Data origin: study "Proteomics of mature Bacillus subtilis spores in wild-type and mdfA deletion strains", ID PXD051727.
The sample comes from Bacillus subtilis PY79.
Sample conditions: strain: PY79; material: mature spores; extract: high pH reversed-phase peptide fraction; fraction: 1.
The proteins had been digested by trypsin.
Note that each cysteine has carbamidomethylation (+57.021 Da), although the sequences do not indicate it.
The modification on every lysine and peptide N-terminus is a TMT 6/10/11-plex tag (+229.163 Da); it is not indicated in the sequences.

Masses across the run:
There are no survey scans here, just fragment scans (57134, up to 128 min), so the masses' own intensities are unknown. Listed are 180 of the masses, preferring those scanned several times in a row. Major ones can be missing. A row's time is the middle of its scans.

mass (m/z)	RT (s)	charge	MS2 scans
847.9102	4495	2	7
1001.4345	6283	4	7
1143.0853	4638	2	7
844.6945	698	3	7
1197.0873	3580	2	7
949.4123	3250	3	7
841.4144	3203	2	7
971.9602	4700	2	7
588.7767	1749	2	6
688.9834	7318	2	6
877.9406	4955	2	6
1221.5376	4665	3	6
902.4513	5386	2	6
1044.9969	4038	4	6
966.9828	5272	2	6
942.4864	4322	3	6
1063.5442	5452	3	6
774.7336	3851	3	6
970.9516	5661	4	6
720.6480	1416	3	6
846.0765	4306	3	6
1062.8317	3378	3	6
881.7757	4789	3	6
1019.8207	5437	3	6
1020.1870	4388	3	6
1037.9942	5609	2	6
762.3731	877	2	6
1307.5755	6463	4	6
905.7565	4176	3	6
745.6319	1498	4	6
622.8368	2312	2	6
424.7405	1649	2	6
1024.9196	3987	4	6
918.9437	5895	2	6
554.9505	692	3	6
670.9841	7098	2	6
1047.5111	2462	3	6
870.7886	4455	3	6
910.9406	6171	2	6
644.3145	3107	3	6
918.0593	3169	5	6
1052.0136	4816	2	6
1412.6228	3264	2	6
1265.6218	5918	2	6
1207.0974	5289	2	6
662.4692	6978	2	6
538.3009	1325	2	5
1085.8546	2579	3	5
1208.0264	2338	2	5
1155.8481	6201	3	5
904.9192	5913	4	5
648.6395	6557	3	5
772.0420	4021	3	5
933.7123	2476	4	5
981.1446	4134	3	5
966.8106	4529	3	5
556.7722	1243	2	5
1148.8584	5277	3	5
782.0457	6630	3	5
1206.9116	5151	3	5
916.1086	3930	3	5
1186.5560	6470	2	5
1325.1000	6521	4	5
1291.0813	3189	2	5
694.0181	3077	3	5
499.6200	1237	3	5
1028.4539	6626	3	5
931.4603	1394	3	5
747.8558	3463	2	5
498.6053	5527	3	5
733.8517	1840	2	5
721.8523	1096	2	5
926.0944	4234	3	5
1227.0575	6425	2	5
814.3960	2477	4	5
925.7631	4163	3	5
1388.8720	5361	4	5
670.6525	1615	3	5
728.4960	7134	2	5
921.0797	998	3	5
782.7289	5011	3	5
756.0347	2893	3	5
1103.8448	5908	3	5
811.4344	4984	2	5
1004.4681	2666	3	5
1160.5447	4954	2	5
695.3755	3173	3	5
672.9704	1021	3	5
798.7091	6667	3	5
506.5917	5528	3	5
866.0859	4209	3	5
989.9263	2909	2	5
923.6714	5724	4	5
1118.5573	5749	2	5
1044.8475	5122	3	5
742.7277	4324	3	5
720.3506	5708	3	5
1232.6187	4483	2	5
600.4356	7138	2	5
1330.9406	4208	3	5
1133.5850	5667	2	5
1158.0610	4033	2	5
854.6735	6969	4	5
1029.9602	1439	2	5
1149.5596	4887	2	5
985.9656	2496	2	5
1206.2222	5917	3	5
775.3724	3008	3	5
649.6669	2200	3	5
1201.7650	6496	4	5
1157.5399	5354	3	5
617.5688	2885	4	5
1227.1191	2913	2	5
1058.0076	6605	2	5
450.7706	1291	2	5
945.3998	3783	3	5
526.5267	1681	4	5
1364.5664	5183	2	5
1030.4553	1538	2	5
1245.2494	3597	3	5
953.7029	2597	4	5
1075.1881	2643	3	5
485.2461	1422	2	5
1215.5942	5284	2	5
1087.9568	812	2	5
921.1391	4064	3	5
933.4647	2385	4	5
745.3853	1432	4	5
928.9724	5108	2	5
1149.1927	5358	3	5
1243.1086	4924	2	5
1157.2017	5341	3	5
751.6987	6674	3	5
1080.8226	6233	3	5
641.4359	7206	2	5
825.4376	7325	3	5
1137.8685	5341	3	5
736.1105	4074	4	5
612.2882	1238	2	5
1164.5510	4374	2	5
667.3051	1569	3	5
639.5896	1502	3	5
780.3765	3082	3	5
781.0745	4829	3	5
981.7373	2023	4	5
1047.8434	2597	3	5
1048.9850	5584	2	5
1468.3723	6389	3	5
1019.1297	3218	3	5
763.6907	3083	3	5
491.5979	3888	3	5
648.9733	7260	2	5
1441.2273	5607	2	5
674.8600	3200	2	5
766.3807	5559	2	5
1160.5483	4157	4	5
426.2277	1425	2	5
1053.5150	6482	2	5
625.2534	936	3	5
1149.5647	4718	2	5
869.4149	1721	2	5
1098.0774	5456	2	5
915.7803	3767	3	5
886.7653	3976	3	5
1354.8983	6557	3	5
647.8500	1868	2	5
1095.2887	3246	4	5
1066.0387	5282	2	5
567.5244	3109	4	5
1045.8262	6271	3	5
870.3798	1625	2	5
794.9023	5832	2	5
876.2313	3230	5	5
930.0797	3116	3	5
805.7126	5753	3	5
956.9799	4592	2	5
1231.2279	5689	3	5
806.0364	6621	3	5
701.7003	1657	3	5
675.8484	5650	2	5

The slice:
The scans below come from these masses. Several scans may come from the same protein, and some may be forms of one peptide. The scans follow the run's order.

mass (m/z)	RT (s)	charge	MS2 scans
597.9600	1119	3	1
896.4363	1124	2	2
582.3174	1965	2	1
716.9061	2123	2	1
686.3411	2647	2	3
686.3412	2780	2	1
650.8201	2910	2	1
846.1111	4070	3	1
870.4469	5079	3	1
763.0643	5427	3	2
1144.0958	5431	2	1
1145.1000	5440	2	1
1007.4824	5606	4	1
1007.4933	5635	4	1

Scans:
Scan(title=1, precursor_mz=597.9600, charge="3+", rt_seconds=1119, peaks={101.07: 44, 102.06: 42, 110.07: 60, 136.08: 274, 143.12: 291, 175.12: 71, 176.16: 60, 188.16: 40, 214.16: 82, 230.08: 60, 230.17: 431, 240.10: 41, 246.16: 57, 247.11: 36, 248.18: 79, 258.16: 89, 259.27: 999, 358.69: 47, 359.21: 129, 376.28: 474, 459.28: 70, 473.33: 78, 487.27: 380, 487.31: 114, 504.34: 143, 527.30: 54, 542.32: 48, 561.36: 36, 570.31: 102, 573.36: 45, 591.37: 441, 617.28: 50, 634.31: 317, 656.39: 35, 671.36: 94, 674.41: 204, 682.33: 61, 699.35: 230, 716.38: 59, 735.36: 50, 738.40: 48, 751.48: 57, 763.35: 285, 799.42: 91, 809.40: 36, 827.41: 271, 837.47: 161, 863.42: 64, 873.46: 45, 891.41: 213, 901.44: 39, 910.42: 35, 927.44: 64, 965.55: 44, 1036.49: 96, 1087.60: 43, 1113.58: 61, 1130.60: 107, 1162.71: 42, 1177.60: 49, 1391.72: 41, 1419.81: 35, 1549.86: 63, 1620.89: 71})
Shortlist:
* EQM[Oxidation]EQYM[Oxidation]SQK (confident)
Peak assignments: 101.07 [imm Q] | 102.06 [imm E] | 136.08 [imm Y] | 230.17 [cleaved tag] | 359.21 [b_1] | 376.28 [y_1] | 459.28 [a_2] | 487.27 [b_2] | 487.31 [y_2-17] | 504.34 [y_2] | 570.31 [b_3-64] | 573.36 [y_3-18] | 591.37 [y_3] | 617.28 [b_3-17] | 634.31 [b_3] | 674.41 [y_4-64] | 699.35 [b_4-64] | 735.36 [a_4] | 738.40 [y_4] | 763.35 [b_4] | 827.41 [b_5-64] | 837.47 [y_5-64] | 863.42 [a_5] | 891.41 [b_5]

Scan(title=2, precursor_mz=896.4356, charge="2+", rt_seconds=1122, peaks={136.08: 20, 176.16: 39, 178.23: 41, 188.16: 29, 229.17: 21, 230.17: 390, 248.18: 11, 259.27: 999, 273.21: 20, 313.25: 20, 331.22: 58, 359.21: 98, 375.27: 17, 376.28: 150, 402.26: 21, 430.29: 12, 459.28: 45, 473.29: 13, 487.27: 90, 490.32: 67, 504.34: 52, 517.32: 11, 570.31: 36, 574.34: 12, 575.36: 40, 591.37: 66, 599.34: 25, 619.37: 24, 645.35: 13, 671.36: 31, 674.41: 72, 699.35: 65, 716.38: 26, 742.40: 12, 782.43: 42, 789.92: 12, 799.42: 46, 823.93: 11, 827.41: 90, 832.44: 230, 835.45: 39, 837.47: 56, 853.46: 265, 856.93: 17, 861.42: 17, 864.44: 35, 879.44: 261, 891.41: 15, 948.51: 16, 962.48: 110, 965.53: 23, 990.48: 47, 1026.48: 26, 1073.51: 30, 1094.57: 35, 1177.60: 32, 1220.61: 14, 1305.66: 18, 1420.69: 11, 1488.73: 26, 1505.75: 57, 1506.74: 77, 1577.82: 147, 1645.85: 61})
The same neutral mass as scan 1, in a different charge state and at about the same time. The peaks in common include scan 1's b_1, b_2, b_5, y_1, y_2 and y_3.
Shortlist:
* EQM[Oxidation]EQYM[Oxidation]SQK (fairly confident)
Peak assignments: 136.08 [imm Y] | 230.17 [cleaved tag] | 331.22 [a_1] | 359.21 [b_1] | 376.28 [y_1] | 459.28 [a_2] | 487.27 [b_2] | 504.34 [y_2] | 570.31 [b_3-64] | 574.34 [y_3-17] | 591.37 [y_3] | 674.41 [y_4-64] | 699.35 [b_4-64] | 827.41 [b_5-64] | 837.47 [y_5-64] | 864.44 [prec-64^2+] | 891.41 [b_5] | 965.53 [y_6-64] | 990.48 [b_6-64] | 1094.57 [y_7-64]

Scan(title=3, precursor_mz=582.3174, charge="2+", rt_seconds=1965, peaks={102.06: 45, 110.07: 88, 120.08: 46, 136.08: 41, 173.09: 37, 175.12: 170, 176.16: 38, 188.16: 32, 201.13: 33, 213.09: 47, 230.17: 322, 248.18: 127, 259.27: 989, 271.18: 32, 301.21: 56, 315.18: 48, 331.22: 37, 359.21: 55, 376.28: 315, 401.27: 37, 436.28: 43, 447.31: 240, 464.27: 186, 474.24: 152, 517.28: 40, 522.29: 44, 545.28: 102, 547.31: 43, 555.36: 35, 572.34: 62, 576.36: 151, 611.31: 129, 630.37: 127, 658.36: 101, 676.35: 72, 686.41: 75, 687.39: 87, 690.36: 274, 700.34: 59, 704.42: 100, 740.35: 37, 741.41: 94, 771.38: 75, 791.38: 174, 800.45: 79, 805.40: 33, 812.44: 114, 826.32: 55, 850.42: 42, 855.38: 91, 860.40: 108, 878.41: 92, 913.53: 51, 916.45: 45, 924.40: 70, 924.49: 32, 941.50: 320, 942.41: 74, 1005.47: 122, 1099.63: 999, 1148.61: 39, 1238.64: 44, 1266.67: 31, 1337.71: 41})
Shortlist:
* EGEIM[Oxidation]AIR (fairly confident)
Peak assignments: 102.06 [imm E] | 175.12 [y_1] | 230.17 [cleaved tag] | 271.18 [y_2-17] | 331.22 [a_1] | 359.21 [b_1] | 517.28 [a_3] | 545.28 [b_3] | 555.36 [y_5-64] | 630.37 [a_4] | 658.36 [b_4] | 805.40 [b_5] | 812.44 [b_6-64]
Looks chimeric with: AYM[Oxidation]EDSVQEAK/3 at m/z 582.30, with 376.28 [y_1] | 447.31 [y_2] | 464.27 [b_2] | 576.36 [y_3] | 611.31 [b_3] | 704.42 [y_4] | 740.35 [b_4] | 855.38 [b_5] | 942.41 [b_6]

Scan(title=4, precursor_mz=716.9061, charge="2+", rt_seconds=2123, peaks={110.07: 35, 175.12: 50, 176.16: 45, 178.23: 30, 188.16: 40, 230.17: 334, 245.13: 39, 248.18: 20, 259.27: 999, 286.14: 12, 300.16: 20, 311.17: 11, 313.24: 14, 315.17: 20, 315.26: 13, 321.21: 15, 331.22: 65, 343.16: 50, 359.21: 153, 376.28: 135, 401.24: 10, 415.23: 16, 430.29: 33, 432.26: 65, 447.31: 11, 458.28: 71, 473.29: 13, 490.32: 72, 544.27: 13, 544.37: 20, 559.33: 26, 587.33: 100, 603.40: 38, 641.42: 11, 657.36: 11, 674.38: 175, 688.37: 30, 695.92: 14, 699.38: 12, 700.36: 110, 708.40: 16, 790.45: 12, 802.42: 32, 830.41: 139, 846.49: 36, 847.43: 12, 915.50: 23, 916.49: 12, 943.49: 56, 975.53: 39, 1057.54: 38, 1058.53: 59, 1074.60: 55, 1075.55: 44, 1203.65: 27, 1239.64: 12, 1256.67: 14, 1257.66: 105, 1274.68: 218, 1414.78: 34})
Shortlist:
* EVEENLNK (confident)
Peak assignments: 230.17 [cleaved tag] | 331.22 [a_1] | 359.21 [b_1] | 376.28 [y_1] | 415.23 [y_5-17^2+] | 430.29 [a_2] | 458.28 [b_2] | 473.29 [y_2-17] | 490.32 [y_2] | 559.33 [a_3] | 587.33 [b_3] | 603.40 [y_3] | 708.40 [prec-17^2+] | 802.42 [a_5] | 830.41 [b_5] | 846.49 [y_5] | 915.50 [a_6] | 943.49 [b_6] | 975.53 [y_6] | 1057.54 [b_7] | 1074.60 [y_7]

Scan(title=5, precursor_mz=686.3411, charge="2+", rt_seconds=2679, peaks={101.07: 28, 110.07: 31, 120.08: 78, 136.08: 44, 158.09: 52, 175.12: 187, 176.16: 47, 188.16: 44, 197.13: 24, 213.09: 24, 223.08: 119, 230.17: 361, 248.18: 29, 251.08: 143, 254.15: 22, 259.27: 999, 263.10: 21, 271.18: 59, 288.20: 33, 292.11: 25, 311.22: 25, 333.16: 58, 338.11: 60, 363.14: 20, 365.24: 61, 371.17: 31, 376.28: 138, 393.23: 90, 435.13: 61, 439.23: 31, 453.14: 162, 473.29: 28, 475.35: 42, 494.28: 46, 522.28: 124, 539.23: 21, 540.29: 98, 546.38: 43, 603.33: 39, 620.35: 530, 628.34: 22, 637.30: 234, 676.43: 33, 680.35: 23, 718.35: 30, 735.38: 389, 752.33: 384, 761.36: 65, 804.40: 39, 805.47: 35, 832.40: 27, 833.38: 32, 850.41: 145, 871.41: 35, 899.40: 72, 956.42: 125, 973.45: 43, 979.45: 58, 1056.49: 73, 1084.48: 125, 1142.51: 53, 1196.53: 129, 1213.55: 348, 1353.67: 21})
Shortlist:
* YEN[Deamidated]DFGQIR (confident)
Peak assignments: 101.07 [imm Q] | 120.08 [imm F] | 136.08 [imm Y] | 158.09 [y_1-17] | 175.12 [y_1] | 230.17 [cleaved tag] | 263.10 [internal DF] | 271.18 [y_2-17] | 288.20 [y_2] | 333.16 [internal FGQ] | 365.24 [a_1] | 393.23 [b_1] | 473.29 [y_4] | 494.28 [a_2] | 522.28 [b_2] | 603.33 [y_5-17] | 620.35 [y_5] | 637.30 [b_3] | 718.35 [y_6-17] | 735.38 [y_6] | 752.33 [b_4] | 832.40 [y_7-18] | 833.38 [y_7-17] | 850.41 [y_7] | 871.41 [a_5] | 899.40 [b_5] | 956.42 [b_6] | 979.45 [y_8] | 1056.49 [a_7] | 1084.48 [b_7]

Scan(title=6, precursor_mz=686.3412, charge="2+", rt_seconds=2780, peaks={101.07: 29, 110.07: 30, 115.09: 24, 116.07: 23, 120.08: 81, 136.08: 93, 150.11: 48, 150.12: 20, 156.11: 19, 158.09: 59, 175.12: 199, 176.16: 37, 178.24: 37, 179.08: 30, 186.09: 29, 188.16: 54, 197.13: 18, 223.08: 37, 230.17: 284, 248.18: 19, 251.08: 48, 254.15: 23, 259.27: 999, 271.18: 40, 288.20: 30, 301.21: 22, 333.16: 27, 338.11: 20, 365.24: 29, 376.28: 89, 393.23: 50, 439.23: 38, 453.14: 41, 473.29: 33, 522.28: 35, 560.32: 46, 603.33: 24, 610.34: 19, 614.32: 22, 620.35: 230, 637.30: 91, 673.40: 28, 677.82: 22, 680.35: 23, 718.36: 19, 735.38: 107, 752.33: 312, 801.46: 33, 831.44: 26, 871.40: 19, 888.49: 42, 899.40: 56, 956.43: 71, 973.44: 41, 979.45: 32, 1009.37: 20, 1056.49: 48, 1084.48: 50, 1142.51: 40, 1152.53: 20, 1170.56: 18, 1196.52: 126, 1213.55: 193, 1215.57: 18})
The same precursor as scan 5, but 2 min later. Shared peaks include scan 5's b_6, b_7, y_1, y_2, y_4, y_5, y_6 and y_8.
Shortlist:
* YEN[Deamidated]DFGQIR (confident)
Peak assignments: 101.07 [imm Q] | 120.08 [imm F] | 136.08 [imm Y] | 158.09 [y_1-17] | 175.12 [y_1] | 230.17 [cleaved tag] | 271.18 [y_2-17] | 288.20 [y_2] | 333.16 [internal FGQ] | 365.24 [a_1] | 393.23 [b_1] | 473.29 [y_4] | 522.28 [b_2] | 603.33 [y_5-17] | 620.35 [y_5] | 637.30 [b_3] | 677.82 [prec-17^2+] | 718.36 [y_6-17] | 735.38 [y_6] | 752.33 [b_4] | 871.40 [a_5] | 899.40 [b_5] | 956.43 [b_6] | 979.45 [y_8] | 1056.49 [a_7] | 1084.48 [b_7]

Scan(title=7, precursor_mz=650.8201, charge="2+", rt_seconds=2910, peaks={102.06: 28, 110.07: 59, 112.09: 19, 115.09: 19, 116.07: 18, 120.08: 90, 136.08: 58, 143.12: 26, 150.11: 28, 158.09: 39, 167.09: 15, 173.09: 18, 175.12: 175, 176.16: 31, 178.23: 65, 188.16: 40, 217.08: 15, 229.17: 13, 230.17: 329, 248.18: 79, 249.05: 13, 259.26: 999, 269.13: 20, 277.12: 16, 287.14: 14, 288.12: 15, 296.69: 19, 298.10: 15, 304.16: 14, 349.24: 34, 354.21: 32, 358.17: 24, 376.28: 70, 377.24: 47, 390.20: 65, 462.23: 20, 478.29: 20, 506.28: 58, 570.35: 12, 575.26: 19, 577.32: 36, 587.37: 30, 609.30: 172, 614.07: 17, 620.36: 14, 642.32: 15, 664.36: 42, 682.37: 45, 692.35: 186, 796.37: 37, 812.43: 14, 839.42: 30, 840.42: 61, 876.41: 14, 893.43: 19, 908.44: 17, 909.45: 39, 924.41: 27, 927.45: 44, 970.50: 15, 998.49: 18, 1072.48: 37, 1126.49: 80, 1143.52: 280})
Shortlist:
* FEADFSAER (confident)
Peak assignments: 102.06 [imm E] | 112.09 [imm R-17] | 120.08 [imm F] | 158.09 [y_1-17] | 175.12 [y_1] | 230.17 [cleaved tag] | 287.14 [y_2-17] | 288.12 [internal SAE] | 304.16 [y_2] | 349.24 [a_1] | 358.17 [y_3-17] | 377.24 [b_1] | 462.23 [y_4] | 478.29 [a_2] | 506.28 [b_2] | 577.32 [b_3] | 609.30 [y_5] | 692.35 [b_4] | 839.42 [b_5] | 908.44 [b_6-18] | 924.41 [y_8]

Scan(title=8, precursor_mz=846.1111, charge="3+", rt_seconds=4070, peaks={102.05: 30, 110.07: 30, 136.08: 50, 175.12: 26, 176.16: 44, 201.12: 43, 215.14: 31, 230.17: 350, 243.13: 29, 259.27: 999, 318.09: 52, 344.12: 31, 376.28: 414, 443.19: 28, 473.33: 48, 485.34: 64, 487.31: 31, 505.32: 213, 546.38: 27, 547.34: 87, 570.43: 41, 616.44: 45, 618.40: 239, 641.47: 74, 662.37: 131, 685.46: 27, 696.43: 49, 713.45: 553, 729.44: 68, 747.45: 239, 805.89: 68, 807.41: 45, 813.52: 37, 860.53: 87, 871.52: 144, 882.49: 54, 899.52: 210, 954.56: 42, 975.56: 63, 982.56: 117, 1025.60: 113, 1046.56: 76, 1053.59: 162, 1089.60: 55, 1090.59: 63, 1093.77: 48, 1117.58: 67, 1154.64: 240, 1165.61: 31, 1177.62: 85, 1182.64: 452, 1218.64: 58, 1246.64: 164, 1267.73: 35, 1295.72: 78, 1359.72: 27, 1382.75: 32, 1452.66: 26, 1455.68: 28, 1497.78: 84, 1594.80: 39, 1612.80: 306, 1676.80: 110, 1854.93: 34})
Shortlist:
* VRIDGEM[Oxidation]AELSDDIELEK (confident)
Peak assignments: 102.05 [imm E] | 230.17 [cleaved tag] | 318.09 [internal SDD] | 376.28 [y_1] | 485.34 [b_2] | 487.31 [y_2-18] | 505.32 [y_2] | 570.43 [a_3] | 618.40 [y_3] | 685.46 [a_4] | 696.43 [b_4-17] | 713.45 [b_4] | 729.44 [y_4-18] | 747.45 [y_4] | 860.53 [y_5] | 871.52 [a_6] | 882.49 [b_6-17] | 899.52 [b_6] | 975.56 [y_6] | 982.56 [b_7-64] | 1046.56 [b_7] | 1053.59 [b_8-64] | 1090.59 [y_7] | 1177.62 [y_8] | 1182.64 [b_9-64] | 1218.64 [a_9] | 1246.64 [b_9] | 1295.72 [b_10-64] | 1359.72 [b_10] | 1382.75 [b_11-64] | 1497.78 [b_12-64] | 1612.80 [b_13-64] | 1676.80 [b_13] | 1854.93 [b_15-64]

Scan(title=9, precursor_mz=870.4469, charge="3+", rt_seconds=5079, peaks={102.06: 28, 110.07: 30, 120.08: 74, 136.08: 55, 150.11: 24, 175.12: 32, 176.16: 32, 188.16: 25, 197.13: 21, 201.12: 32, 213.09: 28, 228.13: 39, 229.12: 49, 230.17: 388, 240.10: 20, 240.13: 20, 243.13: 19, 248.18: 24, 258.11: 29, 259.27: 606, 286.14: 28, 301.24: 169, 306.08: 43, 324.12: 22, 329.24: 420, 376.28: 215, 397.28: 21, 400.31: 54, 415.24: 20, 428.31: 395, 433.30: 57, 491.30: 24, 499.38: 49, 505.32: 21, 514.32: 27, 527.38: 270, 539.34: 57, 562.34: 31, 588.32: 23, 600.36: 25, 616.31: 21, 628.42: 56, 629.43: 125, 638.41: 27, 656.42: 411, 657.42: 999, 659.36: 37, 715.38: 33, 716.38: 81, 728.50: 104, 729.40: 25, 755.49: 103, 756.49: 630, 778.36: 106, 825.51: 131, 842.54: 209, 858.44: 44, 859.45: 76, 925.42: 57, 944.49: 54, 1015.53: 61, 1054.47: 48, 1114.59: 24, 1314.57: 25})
Shortlist:
* ELQDM[Oxidation]SSYDLLDDSIVYK at M+1 (doubtful)
Peak assignments: 102.06 [imm E] | 136.08 [imm Y] | 230.17 [cleaved tag] | 376.28 [y_1] | 539.34 [y_2] | 600.36 [b_3] | 638.41 [y_3] | 715.38 [b_4] | 1314.57 [b_9]

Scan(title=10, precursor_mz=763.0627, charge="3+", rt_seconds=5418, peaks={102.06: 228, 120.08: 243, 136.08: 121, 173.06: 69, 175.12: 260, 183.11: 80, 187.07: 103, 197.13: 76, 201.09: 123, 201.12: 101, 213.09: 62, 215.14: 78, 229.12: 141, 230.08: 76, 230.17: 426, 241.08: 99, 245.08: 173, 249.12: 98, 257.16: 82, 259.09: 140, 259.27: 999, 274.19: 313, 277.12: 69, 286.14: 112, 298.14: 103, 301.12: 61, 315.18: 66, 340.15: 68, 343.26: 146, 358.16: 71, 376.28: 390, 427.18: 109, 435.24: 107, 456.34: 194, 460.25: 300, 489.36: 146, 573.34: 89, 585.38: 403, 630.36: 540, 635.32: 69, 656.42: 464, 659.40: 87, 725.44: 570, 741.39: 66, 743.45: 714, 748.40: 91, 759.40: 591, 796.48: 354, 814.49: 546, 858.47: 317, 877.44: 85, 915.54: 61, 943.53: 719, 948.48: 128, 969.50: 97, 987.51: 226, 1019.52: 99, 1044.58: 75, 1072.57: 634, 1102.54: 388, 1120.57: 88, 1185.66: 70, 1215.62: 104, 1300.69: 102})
Shortlist:
* IIEASAEELDEVEGIGEVR (confident)
Peak assignments: 102.06 [imm E] | 175.12 [y_1] | 187.07 [internal EG] | 201.09 [internal EA] | 201.12 [internal LD-28] | 229.12 [internal LD] | 230.17 [cleaved tag] | 241.08 [internal EE-18] | 245.08 [internal DE] | 257.16 [y_2-17] | 259.09 [internal EE] | 274.19 [y_2] | 286.14 [internal VEG] | 340.15 [internal ELD-18] | 343.26 [b_1] | 358.16 [internal ELD] | 456.34 [b_2] | 460.25 [y_4] | 573.34 [y_5] | 585.38 [b_3] | 630.36 [y_6] | 656.42 [b_4] | 725.44 [b_5-18] | 741.39 [y_7-18] | 743.45 [b_5] | 759.40 [y_7] | 796.48 [b_6-18] | 814.49 [b_6] | 858.47 [y_8] | 915.54 [a_7] | 943.53 [b_7] | 969.50 [y_9-18] | 987.51 [y_9] | 1044.58 [a_8] | 1072.57 [b_8] | 1102.54 [y_10] | 1185.66 [b_9] | 1215.62 [y_11] | 1300.69 [b_10]

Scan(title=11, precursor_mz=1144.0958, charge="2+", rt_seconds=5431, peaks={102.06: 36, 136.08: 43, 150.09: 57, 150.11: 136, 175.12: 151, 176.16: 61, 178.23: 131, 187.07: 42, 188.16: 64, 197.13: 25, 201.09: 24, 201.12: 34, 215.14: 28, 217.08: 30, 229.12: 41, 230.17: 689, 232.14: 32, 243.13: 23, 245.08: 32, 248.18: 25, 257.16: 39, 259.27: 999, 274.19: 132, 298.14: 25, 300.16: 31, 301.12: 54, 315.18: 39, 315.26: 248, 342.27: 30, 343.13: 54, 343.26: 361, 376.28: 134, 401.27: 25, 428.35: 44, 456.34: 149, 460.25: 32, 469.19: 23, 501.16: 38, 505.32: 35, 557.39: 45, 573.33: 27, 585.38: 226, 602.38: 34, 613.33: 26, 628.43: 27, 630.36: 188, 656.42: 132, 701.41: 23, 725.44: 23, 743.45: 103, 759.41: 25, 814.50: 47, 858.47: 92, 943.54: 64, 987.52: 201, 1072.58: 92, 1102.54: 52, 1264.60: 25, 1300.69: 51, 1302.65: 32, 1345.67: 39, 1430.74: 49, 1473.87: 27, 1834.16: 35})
Same neutral mass as scan 10, at another charge and at about the same time. Shared peaks include scan 10's y_2, y_4, y_5, y_6, y_7, y_8, y_9 and y_10.
Shortlist:
* IIEASAEELDEVEGIGEVR (confident)
Peak assignments: 102.06 [imm E] | 175.12 [y_1] | 187.07 [internal EG] | 201.09 [internal EA] | 201.12 [internal LD-28] | 215.14 [internal IE-28] | 217.08 [internal DE-28] | 229.12 [internal LD] | 230.17 [cleaved tag] | 243.13 [internal IE] | 245.08 [internal DE] | 257.16 [y_2-17] | 274.19 [y_2] | 300.16 [internal EGI] | 315.26 [a_1] | 343.26 [b_1] | 428.35 [a_2] | 456.34 [b_2] | 460.25 [y_4] | 557.39 [a_3] | 573.33 [y_5] | 585.38 [b_3] | 613.33 [y_6-17] | 628.43 [a_4] | 630.36 [y_6] | 656.42 [b_4] | 725.44 [b_5-18] | 743.45 [b_5] | 759.41 [y_7] | 814.50 [b_6] | 858.47 [y_8] | 943.54 [b_7] | 987.52 [y_9] | 1072.58 [b_8] | 1102.54 [y_10] | 1300.69 [b_10]

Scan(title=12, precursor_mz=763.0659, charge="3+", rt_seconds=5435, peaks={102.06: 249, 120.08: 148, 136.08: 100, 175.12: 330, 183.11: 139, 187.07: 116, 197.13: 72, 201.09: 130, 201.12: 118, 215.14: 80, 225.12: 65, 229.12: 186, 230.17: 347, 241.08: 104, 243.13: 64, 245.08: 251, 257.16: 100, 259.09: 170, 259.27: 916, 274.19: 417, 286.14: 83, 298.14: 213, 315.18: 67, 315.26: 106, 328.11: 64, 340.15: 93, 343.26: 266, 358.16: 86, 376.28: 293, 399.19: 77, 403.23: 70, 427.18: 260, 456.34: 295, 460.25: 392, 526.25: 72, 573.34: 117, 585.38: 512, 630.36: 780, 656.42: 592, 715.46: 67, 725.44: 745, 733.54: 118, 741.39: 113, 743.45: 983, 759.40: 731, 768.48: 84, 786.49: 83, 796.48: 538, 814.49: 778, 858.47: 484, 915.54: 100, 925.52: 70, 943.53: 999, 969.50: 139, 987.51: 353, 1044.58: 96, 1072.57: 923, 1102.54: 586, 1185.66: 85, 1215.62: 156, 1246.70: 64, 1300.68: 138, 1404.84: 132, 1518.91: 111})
Same neutral mass as scan 11, in a different charge state and at about the same time. The peaks in common include that scan's y_2, y_4, y_5, y_6, y_7, y_8, y_9 and y_10.
Shortlist:
* IIEASAEELDEVEGIGEVR (confident)
Peak assignments: 102.06 [imm E] | 175.12 [y_1] | 187.07 [internal EG] | 201.09 [internal EA] | 201.12 [internal LD-28] | 215.14 [internal IE-28] | 225.12 [internal IE-18] | 229.12 [internal LD] | 230.17 [cleaved tag] | 241.08 [internal EE-18] | 243.13 [internal IE] | 245.08 [internal DE] | 257.16 [y_2-17] | 259.09 [internal EE] | 274.19 [y_2] | 286.14 [internal VEG] | 315.26 [a_1] | 340.15 [internal ELD-18] | 343.26 [b_1] | 358.16 [internal ELD] | 403.23 [y_3] | 456.34 [b_2] | 460.25 [y_4] | 573.34 [y_5] | 585.38 [b_3] | 630.36 [y_6] | 656.42 [b_4] | 715.46 [a_5] | 725.44 [b_5-18] | 741.39 [y_7-18] | 743.45 [b_5] | 759.40 [y_7] | 786.49 [a_6] | 796.48 [b_6-18] | 814.49 [b_6] | 858.47 [y_8] | 915.54 [a_7] | 925.52 [b_7-18] | 943.53 [b_7] | 969.50 [y_9-18] | 987.51 [y_9] | 1044.58 [a_8] | 1072.57 [b_8] | 1102.54 [y_10] | 1185.66 [b_9] | 1215.62 [y_11] | 1300.68 [b_10]

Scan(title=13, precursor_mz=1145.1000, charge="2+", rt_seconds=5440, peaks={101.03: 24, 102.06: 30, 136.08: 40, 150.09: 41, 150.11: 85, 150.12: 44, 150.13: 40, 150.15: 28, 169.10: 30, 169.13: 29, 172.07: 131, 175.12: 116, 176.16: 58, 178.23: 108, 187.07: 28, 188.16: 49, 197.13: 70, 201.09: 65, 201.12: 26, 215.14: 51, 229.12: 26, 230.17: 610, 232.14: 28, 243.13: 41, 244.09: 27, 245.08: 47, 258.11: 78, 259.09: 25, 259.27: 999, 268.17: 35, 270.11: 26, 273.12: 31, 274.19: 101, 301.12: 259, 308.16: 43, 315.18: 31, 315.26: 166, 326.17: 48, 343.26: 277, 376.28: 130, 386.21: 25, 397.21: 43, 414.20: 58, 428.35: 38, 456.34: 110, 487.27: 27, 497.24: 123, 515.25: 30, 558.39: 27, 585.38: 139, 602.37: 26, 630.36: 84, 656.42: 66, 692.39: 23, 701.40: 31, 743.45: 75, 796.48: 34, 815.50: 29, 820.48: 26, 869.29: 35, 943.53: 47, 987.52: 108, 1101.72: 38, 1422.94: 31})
Shortlist:
* IIEASAEELDEVEGIGEVR at M+2 (confident)
Peak assignments: 102.06 [imm E] | 175.12 [y_1] | 230.17 [cleaved tag] | 274.19 [y_2] | 315.26 [a_1] | 343.26 [b_1] | 386.21 [y_3-17] | 428.35 [a_2] | 456.34 [b_2] | 585.38 [b_3] | 630.36 [y_6] | 656.42 [b_4] | 743.45 [b_5] | 796.48 [b_6-18] | 943.53 [b_7] | 987.52 [y_9]

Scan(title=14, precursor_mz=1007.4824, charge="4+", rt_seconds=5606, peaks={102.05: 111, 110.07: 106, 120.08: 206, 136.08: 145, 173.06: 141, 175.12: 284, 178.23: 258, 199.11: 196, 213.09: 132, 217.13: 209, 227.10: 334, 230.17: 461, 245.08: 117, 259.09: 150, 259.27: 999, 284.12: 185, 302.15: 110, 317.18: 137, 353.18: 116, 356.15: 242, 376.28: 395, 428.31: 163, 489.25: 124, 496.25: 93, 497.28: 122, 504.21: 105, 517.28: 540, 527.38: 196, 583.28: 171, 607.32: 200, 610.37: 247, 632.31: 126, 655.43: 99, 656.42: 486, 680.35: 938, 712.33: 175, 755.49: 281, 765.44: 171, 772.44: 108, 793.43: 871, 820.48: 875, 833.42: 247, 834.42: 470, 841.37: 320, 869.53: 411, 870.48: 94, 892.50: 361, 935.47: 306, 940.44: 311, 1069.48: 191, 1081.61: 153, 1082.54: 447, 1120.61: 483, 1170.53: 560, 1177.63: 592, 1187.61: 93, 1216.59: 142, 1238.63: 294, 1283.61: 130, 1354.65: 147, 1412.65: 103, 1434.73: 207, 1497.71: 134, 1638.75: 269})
Shortlist:
* TADYIVDLGPEGGAGGGTIVASGTPEEITEVEESYTGR (fairly confident)
Peak assignments: 102.05 [imm E] | 136.08 [imm Y] | 175.12 [y_1] | 230.17 [cleaved tag] | 284.12 [internal GPE] | 356.15 [internal PEE] | 496.25 [y_4] | 517.28 [b_3] | 583.28 [y_5] | 680.35 [b_4] | 712.33 [y_6] | 765.44 [a_5] | 793.43 [b_5] | 841.37 [y_7] | 892.50 [b_6] | 940.44 [y_8] | 1069.48 [y_9] | 1120.61 [b_8] | 1170.53 [y_10] | 1177.63 [b_9] | 1283.61 [y_11] | 1412.65 [y_12] | 1638.75 [y_14]

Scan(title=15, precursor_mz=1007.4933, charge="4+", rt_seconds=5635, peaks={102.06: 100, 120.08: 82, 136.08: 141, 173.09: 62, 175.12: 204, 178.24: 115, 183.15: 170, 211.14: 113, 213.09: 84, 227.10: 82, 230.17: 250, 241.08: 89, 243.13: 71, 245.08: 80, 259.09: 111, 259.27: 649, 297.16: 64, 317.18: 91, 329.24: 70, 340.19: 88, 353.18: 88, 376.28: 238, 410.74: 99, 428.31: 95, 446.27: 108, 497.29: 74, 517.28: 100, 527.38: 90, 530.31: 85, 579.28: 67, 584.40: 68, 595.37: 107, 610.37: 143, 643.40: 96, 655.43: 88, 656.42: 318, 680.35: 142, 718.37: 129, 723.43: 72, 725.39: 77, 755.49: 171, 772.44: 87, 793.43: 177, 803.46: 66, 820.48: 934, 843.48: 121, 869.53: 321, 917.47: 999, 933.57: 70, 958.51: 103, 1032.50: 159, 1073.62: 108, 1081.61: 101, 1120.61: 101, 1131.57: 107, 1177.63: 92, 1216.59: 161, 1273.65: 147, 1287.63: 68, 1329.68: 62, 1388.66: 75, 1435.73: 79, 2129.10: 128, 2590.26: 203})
The same precursor as scan 14 and at about the same time. The peaks in common include that scan's b_3, b_4, b_5, b_8, b_9 and y_1.
Shortlist:
* TADYIVDLGPEGGAGGGTIVASGTPEEITEVEESYTGR (tentative)
Peak assignments: 102.06 [imm E] | 136.08 [imm Y] | 175.12 [y_1] | 230.17 [cleaved tag] | 517.28 [b_3] | 680.35 [b_4] | 793.43 [b_5] | 1120.61 [b_8] | 1177.63 [b_9]

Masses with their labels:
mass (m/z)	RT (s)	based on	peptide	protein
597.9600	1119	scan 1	EQM[Oxidation]EQYM[Oxidation]SQK	uvrA
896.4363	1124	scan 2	EQM[Oxidation]EQYM[Oxidation]SQK	uvrA
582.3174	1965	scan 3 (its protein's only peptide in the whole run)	EGEIM[Oxidation]AIR	pabA (rests on one peptide)
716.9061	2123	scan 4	EVEENLNK	yhdR
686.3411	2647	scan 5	YEN[Deamidated]DFGQIR	uvrA
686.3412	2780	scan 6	YEN[Deamidated]DFGQIR	uvrA
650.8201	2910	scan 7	FEADFSAER	yhdR
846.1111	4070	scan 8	VRIDGEM[Oxidation]AELSDDIELEK	uvrA
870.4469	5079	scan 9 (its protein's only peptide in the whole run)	ELQDM[Oxidation]SSYDLLDDSIVYK at M+1 (only a guess)	disA, if the peptide is right (rests on one peptide)
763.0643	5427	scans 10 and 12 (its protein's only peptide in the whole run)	IIEASAEELDEVEGIGEVR	disA (rests on one peptide)
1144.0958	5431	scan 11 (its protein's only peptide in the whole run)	IIEASAEELDEVEGIGEVR	disA (rests on one peptide)
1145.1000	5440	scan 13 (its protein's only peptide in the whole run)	IIEASAEELDEVEGIGEVR at M+2	disA (rests on one peptide)
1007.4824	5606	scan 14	TADYIVDLGPEGGAGGGTIVASGTPEEITEVEESYTGR	uvrA
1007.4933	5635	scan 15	TADYIVDLGPEGGAGGGTIVASGTPEEITEVEESYTGR (uncertain)	uvrA, if the peptide is right

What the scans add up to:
- Scans 1, 2, 5, 6, 8 and 14: 4 peptides of UvrABC system protein A (uvrA, O34863). These scans cover residues 179-196, 360-368, 395-404 and 895-932 of its 957 residues. Scan 15 may belong here too.
- Scans 4 and 7: 2 peptides of Putative aspartate aminotransferase YhdR (yhdR, O07587). These scans cover residues 9-16 and 91-99 of its 393 residues.